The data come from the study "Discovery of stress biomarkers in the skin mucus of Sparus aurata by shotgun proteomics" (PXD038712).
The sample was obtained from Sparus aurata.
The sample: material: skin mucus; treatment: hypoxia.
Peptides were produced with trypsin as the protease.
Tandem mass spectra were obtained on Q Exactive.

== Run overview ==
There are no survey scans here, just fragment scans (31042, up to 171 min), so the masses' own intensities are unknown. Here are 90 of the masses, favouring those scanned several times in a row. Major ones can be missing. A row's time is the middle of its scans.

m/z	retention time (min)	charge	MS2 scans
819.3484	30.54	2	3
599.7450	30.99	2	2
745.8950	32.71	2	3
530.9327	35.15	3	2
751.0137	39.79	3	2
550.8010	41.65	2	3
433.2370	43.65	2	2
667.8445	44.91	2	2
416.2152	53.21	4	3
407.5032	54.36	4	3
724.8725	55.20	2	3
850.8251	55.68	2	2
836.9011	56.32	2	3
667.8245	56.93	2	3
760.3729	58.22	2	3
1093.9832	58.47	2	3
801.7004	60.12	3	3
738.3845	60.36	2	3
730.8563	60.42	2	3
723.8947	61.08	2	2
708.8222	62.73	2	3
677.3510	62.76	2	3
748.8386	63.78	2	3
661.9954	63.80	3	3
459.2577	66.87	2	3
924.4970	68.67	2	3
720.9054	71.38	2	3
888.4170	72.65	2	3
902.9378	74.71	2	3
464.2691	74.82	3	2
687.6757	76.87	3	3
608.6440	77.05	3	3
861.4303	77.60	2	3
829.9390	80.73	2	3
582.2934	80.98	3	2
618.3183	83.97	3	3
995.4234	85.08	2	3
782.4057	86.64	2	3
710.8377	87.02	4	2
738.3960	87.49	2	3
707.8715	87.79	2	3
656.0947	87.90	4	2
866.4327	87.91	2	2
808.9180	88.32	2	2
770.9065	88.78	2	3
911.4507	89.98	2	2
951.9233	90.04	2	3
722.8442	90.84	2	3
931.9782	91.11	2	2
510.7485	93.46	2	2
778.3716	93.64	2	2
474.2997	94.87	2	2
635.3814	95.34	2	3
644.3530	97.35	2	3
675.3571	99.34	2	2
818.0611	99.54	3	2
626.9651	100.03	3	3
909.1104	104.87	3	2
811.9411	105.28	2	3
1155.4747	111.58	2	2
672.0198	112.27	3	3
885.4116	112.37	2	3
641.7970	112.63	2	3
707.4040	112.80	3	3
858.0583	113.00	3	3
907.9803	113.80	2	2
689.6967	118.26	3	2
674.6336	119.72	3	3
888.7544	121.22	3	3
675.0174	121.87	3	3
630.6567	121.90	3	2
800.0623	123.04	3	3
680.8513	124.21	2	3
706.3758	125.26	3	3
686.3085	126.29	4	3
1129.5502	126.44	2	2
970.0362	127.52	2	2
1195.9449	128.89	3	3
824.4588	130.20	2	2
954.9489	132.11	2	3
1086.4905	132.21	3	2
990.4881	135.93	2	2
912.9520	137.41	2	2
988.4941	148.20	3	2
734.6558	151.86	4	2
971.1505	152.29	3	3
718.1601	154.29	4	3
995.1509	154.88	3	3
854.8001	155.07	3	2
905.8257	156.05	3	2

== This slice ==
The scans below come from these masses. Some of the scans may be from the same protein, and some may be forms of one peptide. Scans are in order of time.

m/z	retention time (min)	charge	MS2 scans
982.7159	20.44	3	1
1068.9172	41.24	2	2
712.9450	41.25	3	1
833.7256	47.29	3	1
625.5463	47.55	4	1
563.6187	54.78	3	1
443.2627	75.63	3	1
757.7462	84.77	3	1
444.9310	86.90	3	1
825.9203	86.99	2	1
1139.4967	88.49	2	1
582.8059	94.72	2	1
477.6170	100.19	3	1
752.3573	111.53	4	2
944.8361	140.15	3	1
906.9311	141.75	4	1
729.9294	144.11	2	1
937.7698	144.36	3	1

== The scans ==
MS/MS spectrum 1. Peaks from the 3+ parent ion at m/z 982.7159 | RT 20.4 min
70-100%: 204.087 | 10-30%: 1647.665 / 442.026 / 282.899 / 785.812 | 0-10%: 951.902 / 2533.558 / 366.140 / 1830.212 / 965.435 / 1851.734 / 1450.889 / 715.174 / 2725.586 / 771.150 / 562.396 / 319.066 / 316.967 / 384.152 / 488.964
Assignment: not identified

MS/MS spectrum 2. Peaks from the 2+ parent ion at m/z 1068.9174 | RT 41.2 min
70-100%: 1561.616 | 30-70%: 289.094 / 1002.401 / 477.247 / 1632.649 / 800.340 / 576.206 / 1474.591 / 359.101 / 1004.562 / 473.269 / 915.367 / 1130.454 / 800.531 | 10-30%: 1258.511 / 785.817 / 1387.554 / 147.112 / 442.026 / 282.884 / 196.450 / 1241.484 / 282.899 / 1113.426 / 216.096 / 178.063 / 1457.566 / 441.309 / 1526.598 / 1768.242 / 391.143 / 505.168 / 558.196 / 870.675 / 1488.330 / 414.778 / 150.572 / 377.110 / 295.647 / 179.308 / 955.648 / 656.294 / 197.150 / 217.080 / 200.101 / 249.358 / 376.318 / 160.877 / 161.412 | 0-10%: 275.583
Assignment: DTC[Carbamidomethyl]QASSEQQSDC[Carbamidomethyl]YGC[Carbamidomethyl]LK
Confidence in the match: confident, 99%
Protein: Barrier-to-autointegration factor (LOC115593977, A0A671TMH3)
Annotated peaks:
1561.62 y13
289.09 internal C[Carbamidomethyl]Q
1002.40 y8
477.25 y4
1632.65 y14
800.34 y6
576.21 b5
1474.59 y12
359.10 b3-18
915.37 y7
1130.45 y9
1258.51 y10
1387.55 y11
147.11 y1
1241.48 y10-17
1113.43 y9-17
216.10 internal QS
1457.57 y12-17
505.17 b4
558.20 b5-18
377.11 b3
217.08 b2
200.10 internal QA

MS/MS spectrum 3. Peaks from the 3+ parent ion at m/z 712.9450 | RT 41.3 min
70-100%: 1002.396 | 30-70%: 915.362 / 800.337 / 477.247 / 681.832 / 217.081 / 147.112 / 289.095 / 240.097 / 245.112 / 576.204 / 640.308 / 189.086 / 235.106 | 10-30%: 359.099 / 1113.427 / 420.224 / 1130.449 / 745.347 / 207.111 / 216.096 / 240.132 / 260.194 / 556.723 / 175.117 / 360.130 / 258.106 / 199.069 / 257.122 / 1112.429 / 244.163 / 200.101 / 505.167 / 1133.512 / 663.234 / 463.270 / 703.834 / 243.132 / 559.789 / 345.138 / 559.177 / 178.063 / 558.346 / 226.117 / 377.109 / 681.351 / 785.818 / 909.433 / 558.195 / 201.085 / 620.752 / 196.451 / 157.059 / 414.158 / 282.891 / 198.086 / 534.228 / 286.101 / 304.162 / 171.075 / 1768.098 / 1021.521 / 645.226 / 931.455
The same neutral mass as scan 2, at another charge and at about the same time. Recurring here: that scan's b4, b5, y1, y4, y6, y7, y8 and y9.
Assignment: DTC[Carbamidomethyl]QASSEQQSDC[Carbamidomethyl]YGC[Carbamidomethyl]LK
Confidence in the match: confident, 99%
Protein: Barrier-to-autointegration factor (LOC115593977, A0A671TMH3)
Annotated peaks:
1002.40 y8
915.36 y7
800.34 y6
477.25 y4
217.08 b2
147.11 y1
289.10 internal C[Carbamidomethyl]Q
240.10 internal EQ-18
576.20 b5
640.31 y5
189.09 a2
359.10 b3-18
1113.43 y9-17
420.22 y3
1130.45 y9
216.10 internal QS
260.19 y2
556.72 y9-18^2+
360.13 internal C[Carbamidomethyl]QA
258.11 internal EQ
199.07 b2-18
257.12 internal QQ
1112.43 y9-18
200.10 internal QA
505.17 b4
663.23 b6
345.14 internal SEQ
559.18 b5-17
377.11 b3
558.20 b5-18
620.75 y10-18^2+
198.09 internal QS-18
645.23 b6-18

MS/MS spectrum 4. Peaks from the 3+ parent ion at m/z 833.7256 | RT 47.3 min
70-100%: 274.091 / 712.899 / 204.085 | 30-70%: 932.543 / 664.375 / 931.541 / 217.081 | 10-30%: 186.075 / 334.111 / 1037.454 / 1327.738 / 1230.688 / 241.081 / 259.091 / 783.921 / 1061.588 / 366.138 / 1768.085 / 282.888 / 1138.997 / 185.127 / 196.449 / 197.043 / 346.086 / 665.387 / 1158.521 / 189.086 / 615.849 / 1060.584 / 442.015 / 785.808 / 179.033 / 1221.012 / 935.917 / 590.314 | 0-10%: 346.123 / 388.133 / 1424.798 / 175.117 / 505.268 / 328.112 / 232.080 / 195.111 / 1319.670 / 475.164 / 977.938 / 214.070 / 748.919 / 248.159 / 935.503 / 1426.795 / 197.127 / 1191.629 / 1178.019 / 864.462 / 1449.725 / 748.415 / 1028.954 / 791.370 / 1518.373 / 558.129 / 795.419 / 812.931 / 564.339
Assignment: AIDDDDDDEAPPPVVAPRPEHTK
Confidence in the match: fairly confident, 90%
Protein: non-specific serine/threonine protein kinase (pak2b, A0A671UU72)
Annotated peaks:
712.90 y13^2+
664.38 y12^2+
1327.74 y12
1230.69 y11
185.13 b2
346.09 internal DDD
615.85 y11^2+
935.92 b18-18^2+
1424.80 y13
748.92 y14^2+ 13C
248.16 y2
935.50 y8
864.46 y7
748.42 y14^2+
812.93 y15^2+

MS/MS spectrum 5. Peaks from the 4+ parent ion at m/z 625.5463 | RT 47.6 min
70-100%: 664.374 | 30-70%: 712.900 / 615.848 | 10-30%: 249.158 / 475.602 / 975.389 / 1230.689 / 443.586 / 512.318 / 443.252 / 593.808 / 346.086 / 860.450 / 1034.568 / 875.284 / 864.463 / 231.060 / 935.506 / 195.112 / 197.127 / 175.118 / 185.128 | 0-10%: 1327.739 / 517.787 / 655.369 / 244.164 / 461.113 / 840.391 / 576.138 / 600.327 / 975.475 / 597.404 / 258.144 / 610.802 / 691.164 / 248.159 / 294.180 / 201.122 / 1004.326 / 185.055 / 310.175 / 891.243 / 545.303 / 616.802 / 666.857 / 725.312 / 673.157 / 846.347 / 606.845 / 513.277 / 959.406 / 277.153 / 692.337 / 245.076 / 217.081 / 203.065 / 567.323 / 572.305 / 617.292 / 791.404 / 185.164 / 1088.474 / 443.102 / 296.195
The same neutral mass as scan 4, in a different charge state and at about the same time. Shared peaks include scan 4's y2, y7, y8, y11, y11^2+, y12, y12^2+ and y13^2+.
Assignment: AIDDDDDDEAPPPVVAPRPEHTK
Confidence in the match: confident, 99%
Protein: non-specific serine/threonine protein kinase (pak2b, A0A671UU72)
Annotated peaks:
664.37 y12^2+
712.90 y13^2+
615.85 y11^2+
475.60 y13^3+
1230.69 y11
443.59 y12^3+ 13C
443.25 y12^3+
346.09 internal DDD
1034.57 y9
875.28 b8
864.46 y7
231.06 internal DD
935.51 y8
195.11 internal PP
197.13 internal PV
185.13 b2
1327.74 y12
517.79 y9^2+
655.37 y12-18^2+
461.11 internal DDDD
248.16 y2
294.18 internal PPV
1004.33 b9
606.85 y11-18^2+
245.08 internal DE
217.08 internal DE-28
203.07 internal DD-28
567.32 y10^2+
296.20 internal PVV

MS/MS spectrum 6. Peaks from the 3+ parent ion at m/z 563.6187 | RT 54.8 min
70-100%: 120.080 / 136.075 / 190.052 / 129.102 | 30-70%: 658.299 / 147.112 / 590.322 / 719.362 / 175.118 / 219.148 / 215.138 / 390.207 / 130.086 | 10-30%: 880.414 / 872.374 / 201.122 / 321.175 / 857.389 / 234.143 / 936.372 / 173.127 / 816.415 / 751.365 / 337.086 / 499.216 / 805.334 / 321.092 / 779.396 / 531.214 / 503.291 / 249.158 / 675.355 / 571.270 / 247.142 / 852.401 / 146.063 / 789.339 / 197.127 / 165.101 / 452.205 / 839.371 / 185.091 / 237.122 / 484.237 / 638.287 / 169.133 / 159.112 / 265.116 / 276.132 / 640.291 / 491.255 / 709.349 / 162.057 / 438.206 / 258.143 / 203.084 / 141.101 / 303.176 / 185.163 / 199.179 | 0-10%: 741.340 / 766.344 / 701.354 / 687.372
Assignment: MGGRPSPSSLESLSQR
Confidence in the match: confident, 99%
Protein: A-kinase anchoring protein 9 (AKAP9, A0A671VW75)
Annotated peaks:
590.32 y5
719.36 y6
175.12 y1
390.21 y3
857.39 b9
779.40 y15^2+
503.29 y4
839.37 b9-18
303.18 y2
701.35 y6-18

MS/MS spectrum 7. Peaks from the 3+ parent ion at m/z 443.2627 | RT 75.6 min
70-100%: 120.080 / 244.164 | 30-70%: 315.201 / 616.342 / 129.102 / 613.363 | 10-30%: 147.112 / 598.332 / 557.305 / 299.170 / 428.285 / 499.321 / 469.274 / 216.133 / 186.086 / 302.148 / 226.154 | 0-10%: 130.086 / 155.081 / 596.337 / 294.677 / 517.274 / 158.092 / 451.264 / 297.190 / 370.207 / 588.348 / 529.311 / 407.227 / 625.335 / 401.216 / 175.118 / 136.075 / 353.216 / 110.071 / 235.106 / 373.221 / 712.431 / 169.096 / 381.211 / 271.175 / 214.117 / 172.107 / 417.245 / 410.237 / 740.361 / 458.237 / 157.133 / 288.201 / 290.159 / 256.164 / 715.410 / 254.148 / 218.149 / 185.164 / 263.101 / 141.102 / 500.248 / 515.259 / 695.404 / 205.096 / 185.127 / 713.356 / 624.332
Assignment: SKVPGFVNAIAPK
Confidence in the match: confident, 99%
Protein: Phosphatidylinositol transfer protein alpha isoform (PITPNA, A0A671Y4W1)
Annotated peaks:
120.08 immonium F
244.16 y2
315.20 b3
616.34 b6
129.10 y1-18
613.36 y6
147.11 y1
598.33 b6-18
299.17 internal NAI
428.29 y4
499.32 y5
469.27 b5
216.13 b2
186.09 internal NA
302.15 internal PGF
226.15 y2-18
130.09 y1-17
155.08 internal PG
596.34 y6-17
158.09 internal NA-28
451.26 b5-18
297.19 b3-18
370.21 internal NAIA
588.35 a6
401.22 internal VPGF
353.22 internal AIAP
712.43 y7
169.10 internal AP
214.12 internal VN
157.13 internal AI-28
256.16 internal AIA
715.41 b7
254.15 internal VPG
141.10 internal AP-28
515.26 internal PGFVN
695.40 y7-17
205.10 internal GF
185.13 internal AI

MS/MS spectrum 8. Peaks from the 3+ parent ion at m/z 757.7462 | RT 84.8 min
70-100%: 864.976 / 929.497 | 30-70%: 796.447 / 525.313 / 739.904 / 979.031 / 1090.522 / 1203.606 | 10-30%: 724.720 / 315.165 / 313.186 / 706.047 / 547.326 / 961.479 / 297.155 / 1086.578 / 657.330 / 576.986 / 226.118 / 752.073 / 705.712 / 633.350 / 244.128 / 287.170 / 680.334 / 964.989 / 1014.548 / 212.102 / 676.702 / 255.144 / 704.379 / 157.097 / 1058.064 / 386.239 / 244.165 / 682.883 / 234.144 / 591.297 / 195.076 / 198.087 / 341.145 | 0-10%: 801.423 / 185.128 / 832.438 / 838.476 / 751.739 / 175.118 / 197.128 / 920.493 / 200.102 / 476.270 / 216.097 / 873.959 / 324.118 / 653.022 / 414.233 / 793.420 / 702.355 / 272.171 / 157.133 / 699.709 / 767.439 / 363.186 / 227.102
Assignment: VGSAVEHLNVGDRVAIEPGVPR
Confidence in the match: confident, 99%
Protein: Sorbitol dehydrogenase (SORD, A0A671VAM2)
Annotated peaks:
864.98 y16^2+
929.50 y17^2+
796.45 y15^2+
525.31 y5
739.90 y14^2+
979.03 y18^2+
724.72 y21^3+
315.17 b4
706.05 y20^3+ 13C
547.33 y10^2+
297.16 b4-18
1086.58 y21^2+
226.12 b3-18
752.07 p-17^3+
705.71 y20^3+
633.35 y12^2+
244.13 b3
287.17 a4
680.33 b7
1014.55 y19^2+
676.70 y19^3+
255.14 y2-17
157.10 b2
1058.06 y20^2+
386.24 a5
682.88 y13^2+
198.09 internal GSA-18
838.48 y8
751.74 p-18^3+
175.12 y1
197.13 internal VP
920.49 y17-18^2+
216.10 internal GSA
873.96 b17^2+
414.23 b5
793.42 b8
272.17 y2
767.44 y7
227.10 internal EP
Another precursor seems to contribute: IAQLEEQLDIESK [z=2] - b2 185.13, y2 234.14, b3 313.19, y3 363.19, y4 476.27, y5 591.30, y6 704.38, y7 832.44, y8 961.48, y9 1090.52, y10 1203.61

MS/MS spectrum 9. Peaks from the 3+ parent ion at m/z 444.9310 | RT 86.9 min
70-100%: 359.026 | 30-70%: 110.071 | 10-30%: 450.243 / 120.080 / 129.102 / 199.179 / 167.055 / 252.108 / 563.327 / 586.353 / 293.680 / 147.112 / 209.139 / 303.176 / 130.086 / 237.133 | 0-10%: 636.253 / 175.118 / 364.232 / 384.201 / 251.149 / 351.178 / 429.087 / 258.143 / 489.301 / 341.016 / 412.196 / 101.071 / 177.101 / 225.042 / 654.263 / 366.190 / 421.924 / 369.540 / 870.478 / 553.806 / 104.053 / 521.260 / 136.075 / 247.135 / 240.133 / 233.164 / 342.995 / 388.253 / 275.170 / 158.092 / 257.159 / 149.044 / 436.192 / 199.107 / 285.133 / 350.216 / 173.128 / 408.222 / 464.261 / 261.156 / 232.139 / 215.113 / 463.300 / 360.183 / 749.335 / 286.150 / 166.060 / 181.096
Assignment: LLHVFHPTLQK
Confidence in the match: tentative, 50%
Close rivals: LLHVFHPTIQK [tentative, 50%]
Protein: NACHT domain-containing protein (A0A671TXC3)
Annotated peaks, taking the likeliest candidate:
110.07 immonium H
120.08 immonium F
129.10 y1-18
199.18 a2
586.35 y5
293.68 y5^2+
147.11 y1
130.09 y1-17
364.23 b3
384.20 internal HVF
258.14 y2-17
489.30 y4
101.07 immonium Q
369.54 y9^3+
870.48 y7
553.81 y9^2+
521.26 internal HVFH
388.25 y3
275.17 y2
257.16 y2-18
350.22 internal LHV
464.26 b8-18^2+
463.30 b4
Another precursor seems to contribute: HNPSMSILFAGR [z=3] - y1 175.12, y2 232.14, b2 252.11, y3 303.18, b4 436.19, y4 450.24, y5 563.33, b6 654.26

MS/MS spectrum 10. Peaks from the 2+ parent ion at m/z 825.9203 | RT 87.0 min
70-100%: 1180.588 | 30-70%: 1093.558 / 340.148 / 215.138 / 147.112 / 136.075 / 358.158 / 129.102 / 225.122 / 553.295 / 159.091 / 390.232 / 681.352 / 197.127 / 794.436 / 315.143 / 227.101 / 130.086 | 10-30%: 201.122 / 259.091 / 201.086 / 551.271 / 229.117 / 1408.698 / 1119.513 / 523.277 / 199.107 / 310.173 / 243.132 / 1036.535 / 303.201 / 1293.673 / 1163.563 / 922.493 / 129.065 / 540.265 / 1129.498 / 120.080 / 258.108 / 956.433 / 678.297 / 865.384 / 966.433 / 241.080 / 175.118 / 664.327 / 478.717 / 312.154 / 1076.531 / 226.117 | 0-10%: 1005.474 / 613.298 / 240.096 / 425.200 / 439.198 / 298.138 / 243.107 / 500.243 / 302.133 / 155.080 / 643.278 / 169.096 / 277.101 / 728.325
Assignment: ELDLSGNQLQYSGVK
Confidence in the match: confident, 99%
Protein: a variant or close relative of NACHT domain-containing protein (A0A671TXC3)
Annotated peaks:
1180.59 y11
1093.56 y10
340.15 b3-18
215.14 a2
147.11 y1
136.08 immonium Y
358.16 b3
129.10 y1-18
225.12 b2-18
553.30 y5
390.23 y4
681.35 y6
794.44 y7
130.09 y1-17
201.12 internal LS
229.12 internal LD
1408.70 y13
243.13 b2
1036.54 y9
303.20 y3
1293.67 y12
1163.56 y11-17
922.49 y8
540.27 b5-18
664.33 y6-17
1076.53 y10-17
243.11 internal NQ
Another precursor seems to contribute: GAWVHPEIDNPEYTHDATMYK [z=3] - b2 129.07, y2 310.17, b3 315.14, b5 551.27, y5 613.30, y6 728.33, y7 865.38, y8 966.43, b9 1005.47, b10 1119.51, y9 1129.50

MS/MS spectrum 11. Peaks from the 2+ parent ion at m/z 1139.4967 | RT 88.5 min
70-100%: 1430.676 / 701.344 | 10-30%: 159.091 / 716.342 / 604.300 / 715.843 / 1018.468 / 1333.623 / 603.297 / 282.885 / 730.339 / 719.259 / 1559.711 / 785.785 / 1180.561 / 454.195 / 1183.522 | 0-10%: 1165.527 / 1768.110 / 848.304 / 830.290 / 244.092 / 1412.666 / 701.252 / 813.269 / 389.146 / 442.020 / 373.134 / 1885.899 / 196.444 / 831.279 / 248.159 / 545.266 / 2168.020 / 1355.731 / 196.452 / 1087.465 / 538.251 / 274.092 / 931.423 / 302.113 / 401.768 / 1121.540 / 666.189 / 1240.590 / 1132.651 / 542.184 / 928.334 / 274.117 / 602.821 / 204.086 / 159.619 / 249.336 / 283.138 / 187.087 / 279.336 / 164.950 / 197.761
Assignment: SDWSNEEPPAFSTEPGPSDTK
Confidence in the match: confident, 99%
Protein: a variant or close relative of NACHT domain-containing protein (A0A671TXC3)
Annotated peaks:
1430.68 y14
701.34 y7
159.09 immonium W
716.34 y14^2+ 13C
604.30 y6
715.84 y14^2+
1018.47 y10
1333.62 y13
719.26 b6
1559.71 y15
454.20 internal PGPSD
1165.53 y11
848.30 b7
830.29 b7-18
244.09 internal NE
1412.67 y14-18
701.25 b6-18
389.15 b3
373.13 internal NEE
831.28 b7-17
248.16 y2
1087.47 y20-17^2+
931.42 y9
302.11 internal DW
928.33 b8-17
274.12 internal WS

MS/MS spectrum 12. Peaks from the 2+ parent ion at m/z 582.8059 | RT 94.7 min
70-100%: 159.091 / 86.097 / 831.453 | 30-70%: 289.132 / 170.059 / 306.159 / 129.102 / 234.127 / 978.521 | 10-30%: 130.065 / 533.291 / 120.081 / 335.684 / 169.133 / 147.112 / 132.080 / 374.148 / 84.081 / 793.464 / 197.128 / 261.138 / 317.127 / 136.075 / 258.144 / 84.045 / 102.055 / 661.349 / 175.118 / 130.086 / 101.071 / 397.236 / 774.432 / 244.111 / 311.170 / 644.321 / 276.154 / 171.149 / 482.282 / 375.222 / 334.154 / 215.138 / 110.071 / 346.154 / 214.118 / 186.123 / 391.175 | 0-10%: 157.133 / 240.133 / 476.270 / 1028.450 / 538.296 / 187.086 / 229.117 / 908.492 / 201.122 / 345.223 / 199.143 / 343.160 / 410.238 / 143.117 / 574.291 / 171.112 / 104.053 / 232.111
Assignment: WFGLQGTVEK
Confidence in the match: confident, 99%
Protein: Phosphatidylinositol transfer protein alpha isoform (PITPNA, A0A671Y4W1)
Annotated peaks:
159.09 immonium W
86.10 immonium L/I
831.45 y8
306.16 a2
129.10 y1-18
978.52 y9
533.29 y5
120.08 immonium F
147.11 y1
84.08 immonium K-17
258.14 y2-18
84.05 immonium E-18
102.06 immonium E
661.35 y6
130.09 y1-17
101.07 immonium Q
774.43 y7
644.32 y6-17
276.15 y2
375.22 y3
334.15 b2
391.18 b3
476.27 y4
229.12 internal VE
201.12 internal TV
143.12 internal GL-28
574.29 p-17^2+
171.11 internal GL

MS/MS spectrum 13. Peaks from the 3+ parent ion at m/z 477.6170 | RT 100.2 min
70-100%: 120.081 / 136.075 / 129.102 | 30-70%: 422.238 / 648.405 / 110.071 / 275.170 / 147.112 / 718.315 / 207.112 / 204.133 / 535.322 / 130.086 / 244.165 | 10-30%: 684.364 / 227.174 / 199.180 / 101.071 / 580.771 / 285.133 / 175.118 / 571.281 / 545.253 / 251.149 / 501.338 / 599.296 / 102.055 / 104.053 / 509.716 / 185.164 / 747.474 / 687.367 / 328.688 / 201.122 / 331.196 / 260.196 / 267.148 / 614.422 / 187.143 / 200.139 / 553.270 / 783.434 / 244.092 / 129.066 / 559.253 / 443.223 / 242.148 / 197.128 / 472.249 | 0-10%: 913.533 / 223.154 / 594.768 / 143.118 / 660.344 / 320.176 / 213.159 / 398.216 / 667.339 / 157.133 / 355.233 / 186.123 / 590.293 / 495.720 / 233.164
Assignment: AKQDQLVLIFAGK
Confidence in the match: confident, 99%
Protein: Ubiquilin-4 (UBQLN4, A0A671V679)
Annotated peaks:
120.08 immonium F
129.10 y1-18
422.24 y4
648.41 y6
275.17 y3
147.11 y1
204.13 y2
535.32 y5
130.09 y1-17
684.36 b6
101.07 immonium Q
571.28 b5
747.47 y7
200.14 b2
553.27 b5-18
783.43 b7
443.22 b4
667.34 b6-17
186.12 y2-18

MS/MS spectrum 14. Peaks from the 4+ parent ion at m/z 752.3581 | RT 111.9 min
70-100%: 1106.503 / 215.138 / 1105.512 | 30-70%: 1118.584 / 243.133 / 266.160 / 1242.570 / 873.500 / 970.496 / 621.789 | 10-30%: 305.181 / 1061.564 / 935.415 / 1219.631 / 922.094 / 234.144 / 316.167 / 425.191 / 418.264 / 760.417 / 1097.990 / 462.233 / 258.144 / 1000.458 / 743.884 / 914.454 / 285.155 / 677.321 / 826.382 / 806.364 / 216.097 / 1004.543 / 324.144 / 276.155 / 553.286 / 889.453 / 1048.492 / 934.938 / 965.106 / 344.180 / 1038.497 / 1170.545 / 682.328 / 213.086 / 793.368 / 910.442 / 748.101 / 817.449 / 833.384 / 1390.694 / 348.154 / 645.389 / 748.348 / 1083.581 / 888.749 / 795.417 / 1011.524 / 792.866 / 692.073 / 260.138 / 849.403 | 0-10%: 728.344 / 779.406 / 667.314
Assignment: IETWHKPDMGNLENVHGLEESQWEK
Confidence in the match: confident, 99%
Protein: Phosphatidylinositol transfer protein alpha isoform (PITPNA, A0A671Y4W1)
Annotated peaks:
1106.50 y19^2+
215.14 a2
1105.51 y9
243.13 b2
266.16 internal HK
1242.57 y10
621.79 y10^2+
935.42 y7
922.09 y23^3+
425.19 internal TWH
1097.99 y19-17^2+
462.23 y3
258.14 y2-18
1000.46 y17^2+
677.32 y5
826.38 y21^3+
806.36 y6
216.10 internal SQ
324.14 internal WH
276.16 y2
553.29 internal TWHK
1048.49 y8
934.94 y16^2+
965.11 y24^3+
344.18 b3
1170.55 y20^2+
213.09 internal PD
793.37 y13^2+ 13C
748.10 p-17^4+
833.38 b14^2+
748.35 p-17^4+ 13C
795.42 b6
792.87 y13^2+
849.40 y14^2+
728.34 y12^2+
667.31 b5
Another precursor seems to contribute: IGNTGGMLDNILASK [z=2] - y2 234.14, b3 285.16, y3 305.18, y4 418.26, y6 645.39, y7 760.42, y8 873.50, y9 1004.54, y10 1061.56, y11 1118.58, y12 1219.63, y14 1390.69

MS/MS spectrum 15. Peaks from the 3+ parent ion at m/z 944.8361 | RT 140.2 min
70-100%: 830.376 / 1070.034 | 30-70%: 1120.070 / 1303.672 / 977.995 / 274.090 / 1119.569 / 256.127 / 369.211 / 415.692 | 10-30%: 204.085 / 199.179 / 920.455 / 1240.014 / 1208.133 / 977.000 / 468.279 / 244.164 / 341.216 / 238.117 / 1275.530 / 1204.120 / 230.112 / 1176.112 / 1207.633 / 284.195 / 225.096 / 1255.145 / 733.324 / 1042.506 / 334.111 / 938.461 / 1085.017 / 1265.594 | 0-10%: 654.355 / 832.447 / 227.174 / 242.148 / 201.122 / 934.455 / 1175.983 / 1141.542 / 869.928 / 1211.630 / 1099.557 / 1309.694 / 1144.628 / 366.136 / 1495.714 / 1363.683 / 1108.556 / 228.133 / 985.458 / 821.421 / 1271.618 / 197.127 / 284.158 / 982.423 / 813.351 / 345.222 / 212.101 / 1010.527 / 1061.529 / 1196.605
Assignment: LLPSALVWITSRPAAANQIPPSC[Carbamidomethyl]VDR
Confidence in the match: fairly confident, 90%
Protein: NACHT domain-containing protein (A0A671TXC3)
Annotated peaks:
830.38 y7
1070.03 y19^2+
1120.07 y20^2+ 13C
1303.67 y24^2+
1119.57 y20^2+
256.13 internal PSA
369.21 internal LPSA
415.69 y7^2+
199.18 a2
920.46 y17^2+
977.00 y18^2+
468.28 internal PSALV
238.12 internal PSA-18
1176.11 y21^2+
284.20 internal ALV
1255.15 y23^2+
733.32 y6
654.36 internal PSALVW
227.17 b2
869.93 y16^2+
1211.63 y22^2+
1495.71 y14
813.35 y7-17
1061.53 y19-17^2+

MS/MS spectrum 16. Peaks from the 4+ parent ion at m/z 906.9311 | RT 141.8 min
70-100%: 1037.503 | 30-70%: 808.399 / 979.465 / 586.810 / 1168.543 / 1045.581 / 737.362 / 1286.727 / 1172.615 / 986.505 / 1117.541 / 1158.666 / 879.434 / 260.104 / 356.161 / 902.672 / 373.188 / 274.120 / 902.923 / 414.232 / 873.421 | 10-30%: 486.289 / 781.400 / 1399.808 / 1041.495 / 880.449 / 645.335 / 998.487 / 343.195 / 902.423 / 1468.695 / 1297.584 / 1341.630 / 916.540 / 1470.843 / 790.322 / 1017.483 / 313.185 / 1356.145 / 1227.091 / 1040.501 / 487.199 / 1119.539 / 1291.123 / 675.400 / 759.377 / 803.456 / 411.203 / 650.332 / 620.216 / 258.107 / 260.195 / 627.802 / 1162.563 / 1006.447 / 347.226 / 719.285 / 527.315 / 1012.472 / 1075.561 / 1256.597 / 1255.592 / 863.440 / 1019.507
Assignment: QMIMANPQMQQLMERNPEISHMLNNPELMR
Confidence in the match: fairly confident, 90%
Protein: Ubiquilin-4 (UBQLN4, A0A671V679)
Annotated peaks:
979.47 y24^3+
986.51 y8
1117.54 y9
260.10 b2
356.16 b3-17
902.67 p-17^4+
373.19 b3
902.92 p-17^4+ 13C
873.42 y7
645.34 y5
902.42 p-18^4+
1468.70 y24^2+
1341.63 y11
1017.48 y25^3+
1356.15 y22^2+
1040.50 y17^2+
487.20 b4-17
759.38 y6
627.80 y10^2+
1162.56 y19^2+
1012.47 b17-18^2+

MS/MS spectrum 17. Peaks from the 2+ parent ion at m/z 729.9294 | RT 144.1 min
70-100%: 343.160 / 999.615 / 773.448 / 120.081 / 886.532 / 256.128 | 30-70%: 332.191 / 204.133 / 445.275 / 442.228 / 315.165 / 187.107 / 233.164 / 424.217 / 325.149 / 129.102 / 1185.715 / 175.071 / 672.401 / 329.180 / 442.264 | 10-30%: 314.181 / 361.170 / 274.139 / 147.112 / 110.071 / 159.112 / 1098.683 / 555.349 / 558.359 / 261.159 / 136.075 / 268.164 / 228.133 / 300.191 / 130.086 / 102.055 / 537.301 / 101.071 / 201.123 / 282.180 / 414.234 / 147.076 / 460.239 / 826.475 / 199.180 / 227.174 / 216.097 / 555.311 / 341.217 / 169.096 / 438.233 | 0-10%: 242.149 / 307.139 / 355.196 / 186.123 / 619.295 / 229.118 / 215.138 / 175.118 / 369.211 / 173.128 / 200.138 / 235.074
Assignment: SSVSVLLTNLIQGK
Confidence in the match: confident, 99%
Protein: NACHT domain-containing protein (A0A671TXC3)
Annotated peaks:
343.16 b4-18
999.62 y9
773.45 y7
886.53 y8
256.13 b3-18
332.19 y3
204.13 y2
445.28 y4
442.23 b5-18
315.17 y3-17
187.11 y2-17
129.10 y1-18
1185.72 y11
175.07 b2
672.40 y6
329.18 internal LTN
442.26 internal LLTN
314.18 y3-18
361.17 b4
274.14 b3
147.11 y1
1098.68 y10
558.36 y5
228.13 internal NL
300.19 internal SVL
130.09 y1-17
101.07 immonium Q
282.18 internal SVL-18
147.08 a2
460.24 b5
199.18 internal LL-28
227.17 internal LL
216.10 internal TN
555.31 b6-18
341.22 internal NLI
242.15 internal IQ
186.12 y2-18
215.14 internal LT
200.14 internal NL-28

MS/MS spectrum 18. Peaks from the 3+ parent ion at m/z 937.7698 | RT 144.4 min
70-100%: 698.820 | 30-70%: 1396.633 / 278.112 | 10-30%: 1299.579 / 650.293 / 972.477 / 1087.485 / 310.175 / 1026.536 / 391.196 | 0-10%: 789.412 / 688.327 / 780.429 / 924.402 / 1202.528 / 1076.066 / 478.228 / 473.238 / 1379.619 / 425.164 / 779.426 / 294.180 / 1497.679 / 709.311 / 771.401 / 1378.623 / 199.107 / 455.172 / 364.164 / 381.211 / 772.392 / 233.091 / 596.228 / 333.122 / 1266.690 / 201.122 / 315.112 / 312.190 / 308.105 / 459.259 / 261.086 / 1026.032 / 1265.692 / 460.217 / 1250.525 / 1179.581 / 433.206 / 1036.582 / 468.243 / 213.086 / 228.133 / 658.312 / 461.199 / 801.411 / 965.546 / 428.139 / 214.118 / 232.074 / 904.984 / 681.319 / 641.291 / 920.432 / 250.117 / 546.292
Assignment: YNLSPTIFFC[Carbamidomethyl]ATPPDDGNLSQYYK
Confidence in the match: confident, 99%
Protein: Sorbitol dehydrogenase (SORD, A0A671VAM2)
Annotated peaks:
698.82 y12^2+
1396.63 y12
278.11 b2
1299.58 y11
650.29 y11^2+
972.48 y8
310.18 y2
391.20 b3
789.41 b7
688.33 y5
1202.53 y10
478.23 b4
473.24 y3
1379.62 y12-18 13C
425.16 internal PPDD
294.18 internal PTI-18
1497.68 y13
771.40 b7-18
1378.62 y12-18
199.11 internal PT
455.17 internal FFC[Carbamidomethyl]
772.39 b7-17
596.23 internal PPDDGN
333.12 internal C[Carbamidomethyl]AT
201.12 internal LS
315.11 internal C[Carbamidomethyl]AT-18
312.19 internal PTI
308.11 internal FC[Carbamidomethyl]
459.26 internal PTIF
261.09 b2-17
460.22 b4-18
213.09 internal PD
228.13 internal NL
658.31 b6-18
461.20 b4-17
801.41 y6
232.07 internal C[Carbamidomethyl]A
641.29 y11-18^2+
250.12 a2

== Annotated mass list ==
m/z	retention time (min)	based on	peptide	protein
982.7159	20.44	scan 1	unassigned	-
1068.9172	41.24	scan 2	DTC[Carbamidomethyl]QASSEQQSDC[Carbamidomethyl]YGC[Carbamidomethyl]LK	Barrier-to-autointegration factor (A0A671TMH3)
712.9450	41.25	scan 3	DTC[Carbamidomethyl]QASSEQQSDC[Carbamidomethyl]YGC[Carbamidomethyl]LK	Barrier-to-autointegration factor (A0A671TMH3)
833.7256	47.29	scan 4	AIDDDDDDEAPPPVVAPRPEHTK	pak2b
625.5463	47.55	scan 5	AIDDDDDDEAPPPVVAPRPEHTK	pak2b
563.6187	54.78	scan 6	MGGRPSPSSLESLSQR	AKAP9
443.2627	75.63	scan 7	SKVPGFVNAIAPK	PITPNA
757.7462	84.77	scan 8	VGSAVEHLNVGDRVAIEPGVPR	SORD
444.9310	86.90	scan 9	LLHVFHPTLQK (I or L uncertain)	NACHT domain-containing protein (A0A671TXC3)
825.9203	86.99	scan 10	ELDLSGNQLQYSGVK	a variant or close relative of NACHT domain-containing protein (A0A671TXC3)
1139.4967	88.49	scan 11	SDWSNEEPPAFSTEPGPSDTK	a variant or close relative of NACHT domain-containing protein (A0A671TXC3)
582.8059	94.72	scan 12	WFGLQGTVEK	PITPNA
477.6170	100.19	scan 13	AKQDQLVLIFAGK	UBQLN4
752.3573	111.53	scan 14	IETWHKPDMGNLENVHGLEESQWEK	PITPNA
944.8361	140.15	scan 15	LLPSALVWITSRPAAANQIPPSC[Carbamidomethyl]VDR	NACHT domain-containing protein (A0A671TXC3)
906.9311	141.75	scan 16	QMIMANPQMQQLMERNPEISHMLNNPELMR	UBQLN4
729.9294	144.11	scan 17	SSVSVLLTNLIQGK	NACHT domain-containing protein (A0A671TXC3)
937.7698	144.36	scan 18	YNLSPTIFFC[Carbamidomethyl]ATPPDDGNLSQYYK	SORD

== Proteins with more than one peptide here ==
- Scans 7, 12 and 14: 3 peptides of Phosphatidylinositol transfer protein alpha isoform (PITPNA, A0A671Y4W1). These scans cover residues 71-83, 108-132 and 198-207 of its 273 residues.
- Scans 8 and 18: 2 peptides of Sorbitol dehydrogenase (SORD, A0A671VAM2). These scans cover residues 75-96 and 107-130 of its 354 residues.
- Scans 9, 10, 11, 15 and 17: 5 peptides of NACHT domain-containing protein (A0A671TXC3) or of its close relatives.
- Scans 13 and 16: 2 peptides of Ubiquilin-4 (UBQLN4, A0A671V679). These scans cover residues 76-88 and 223-252 of its 642 residues.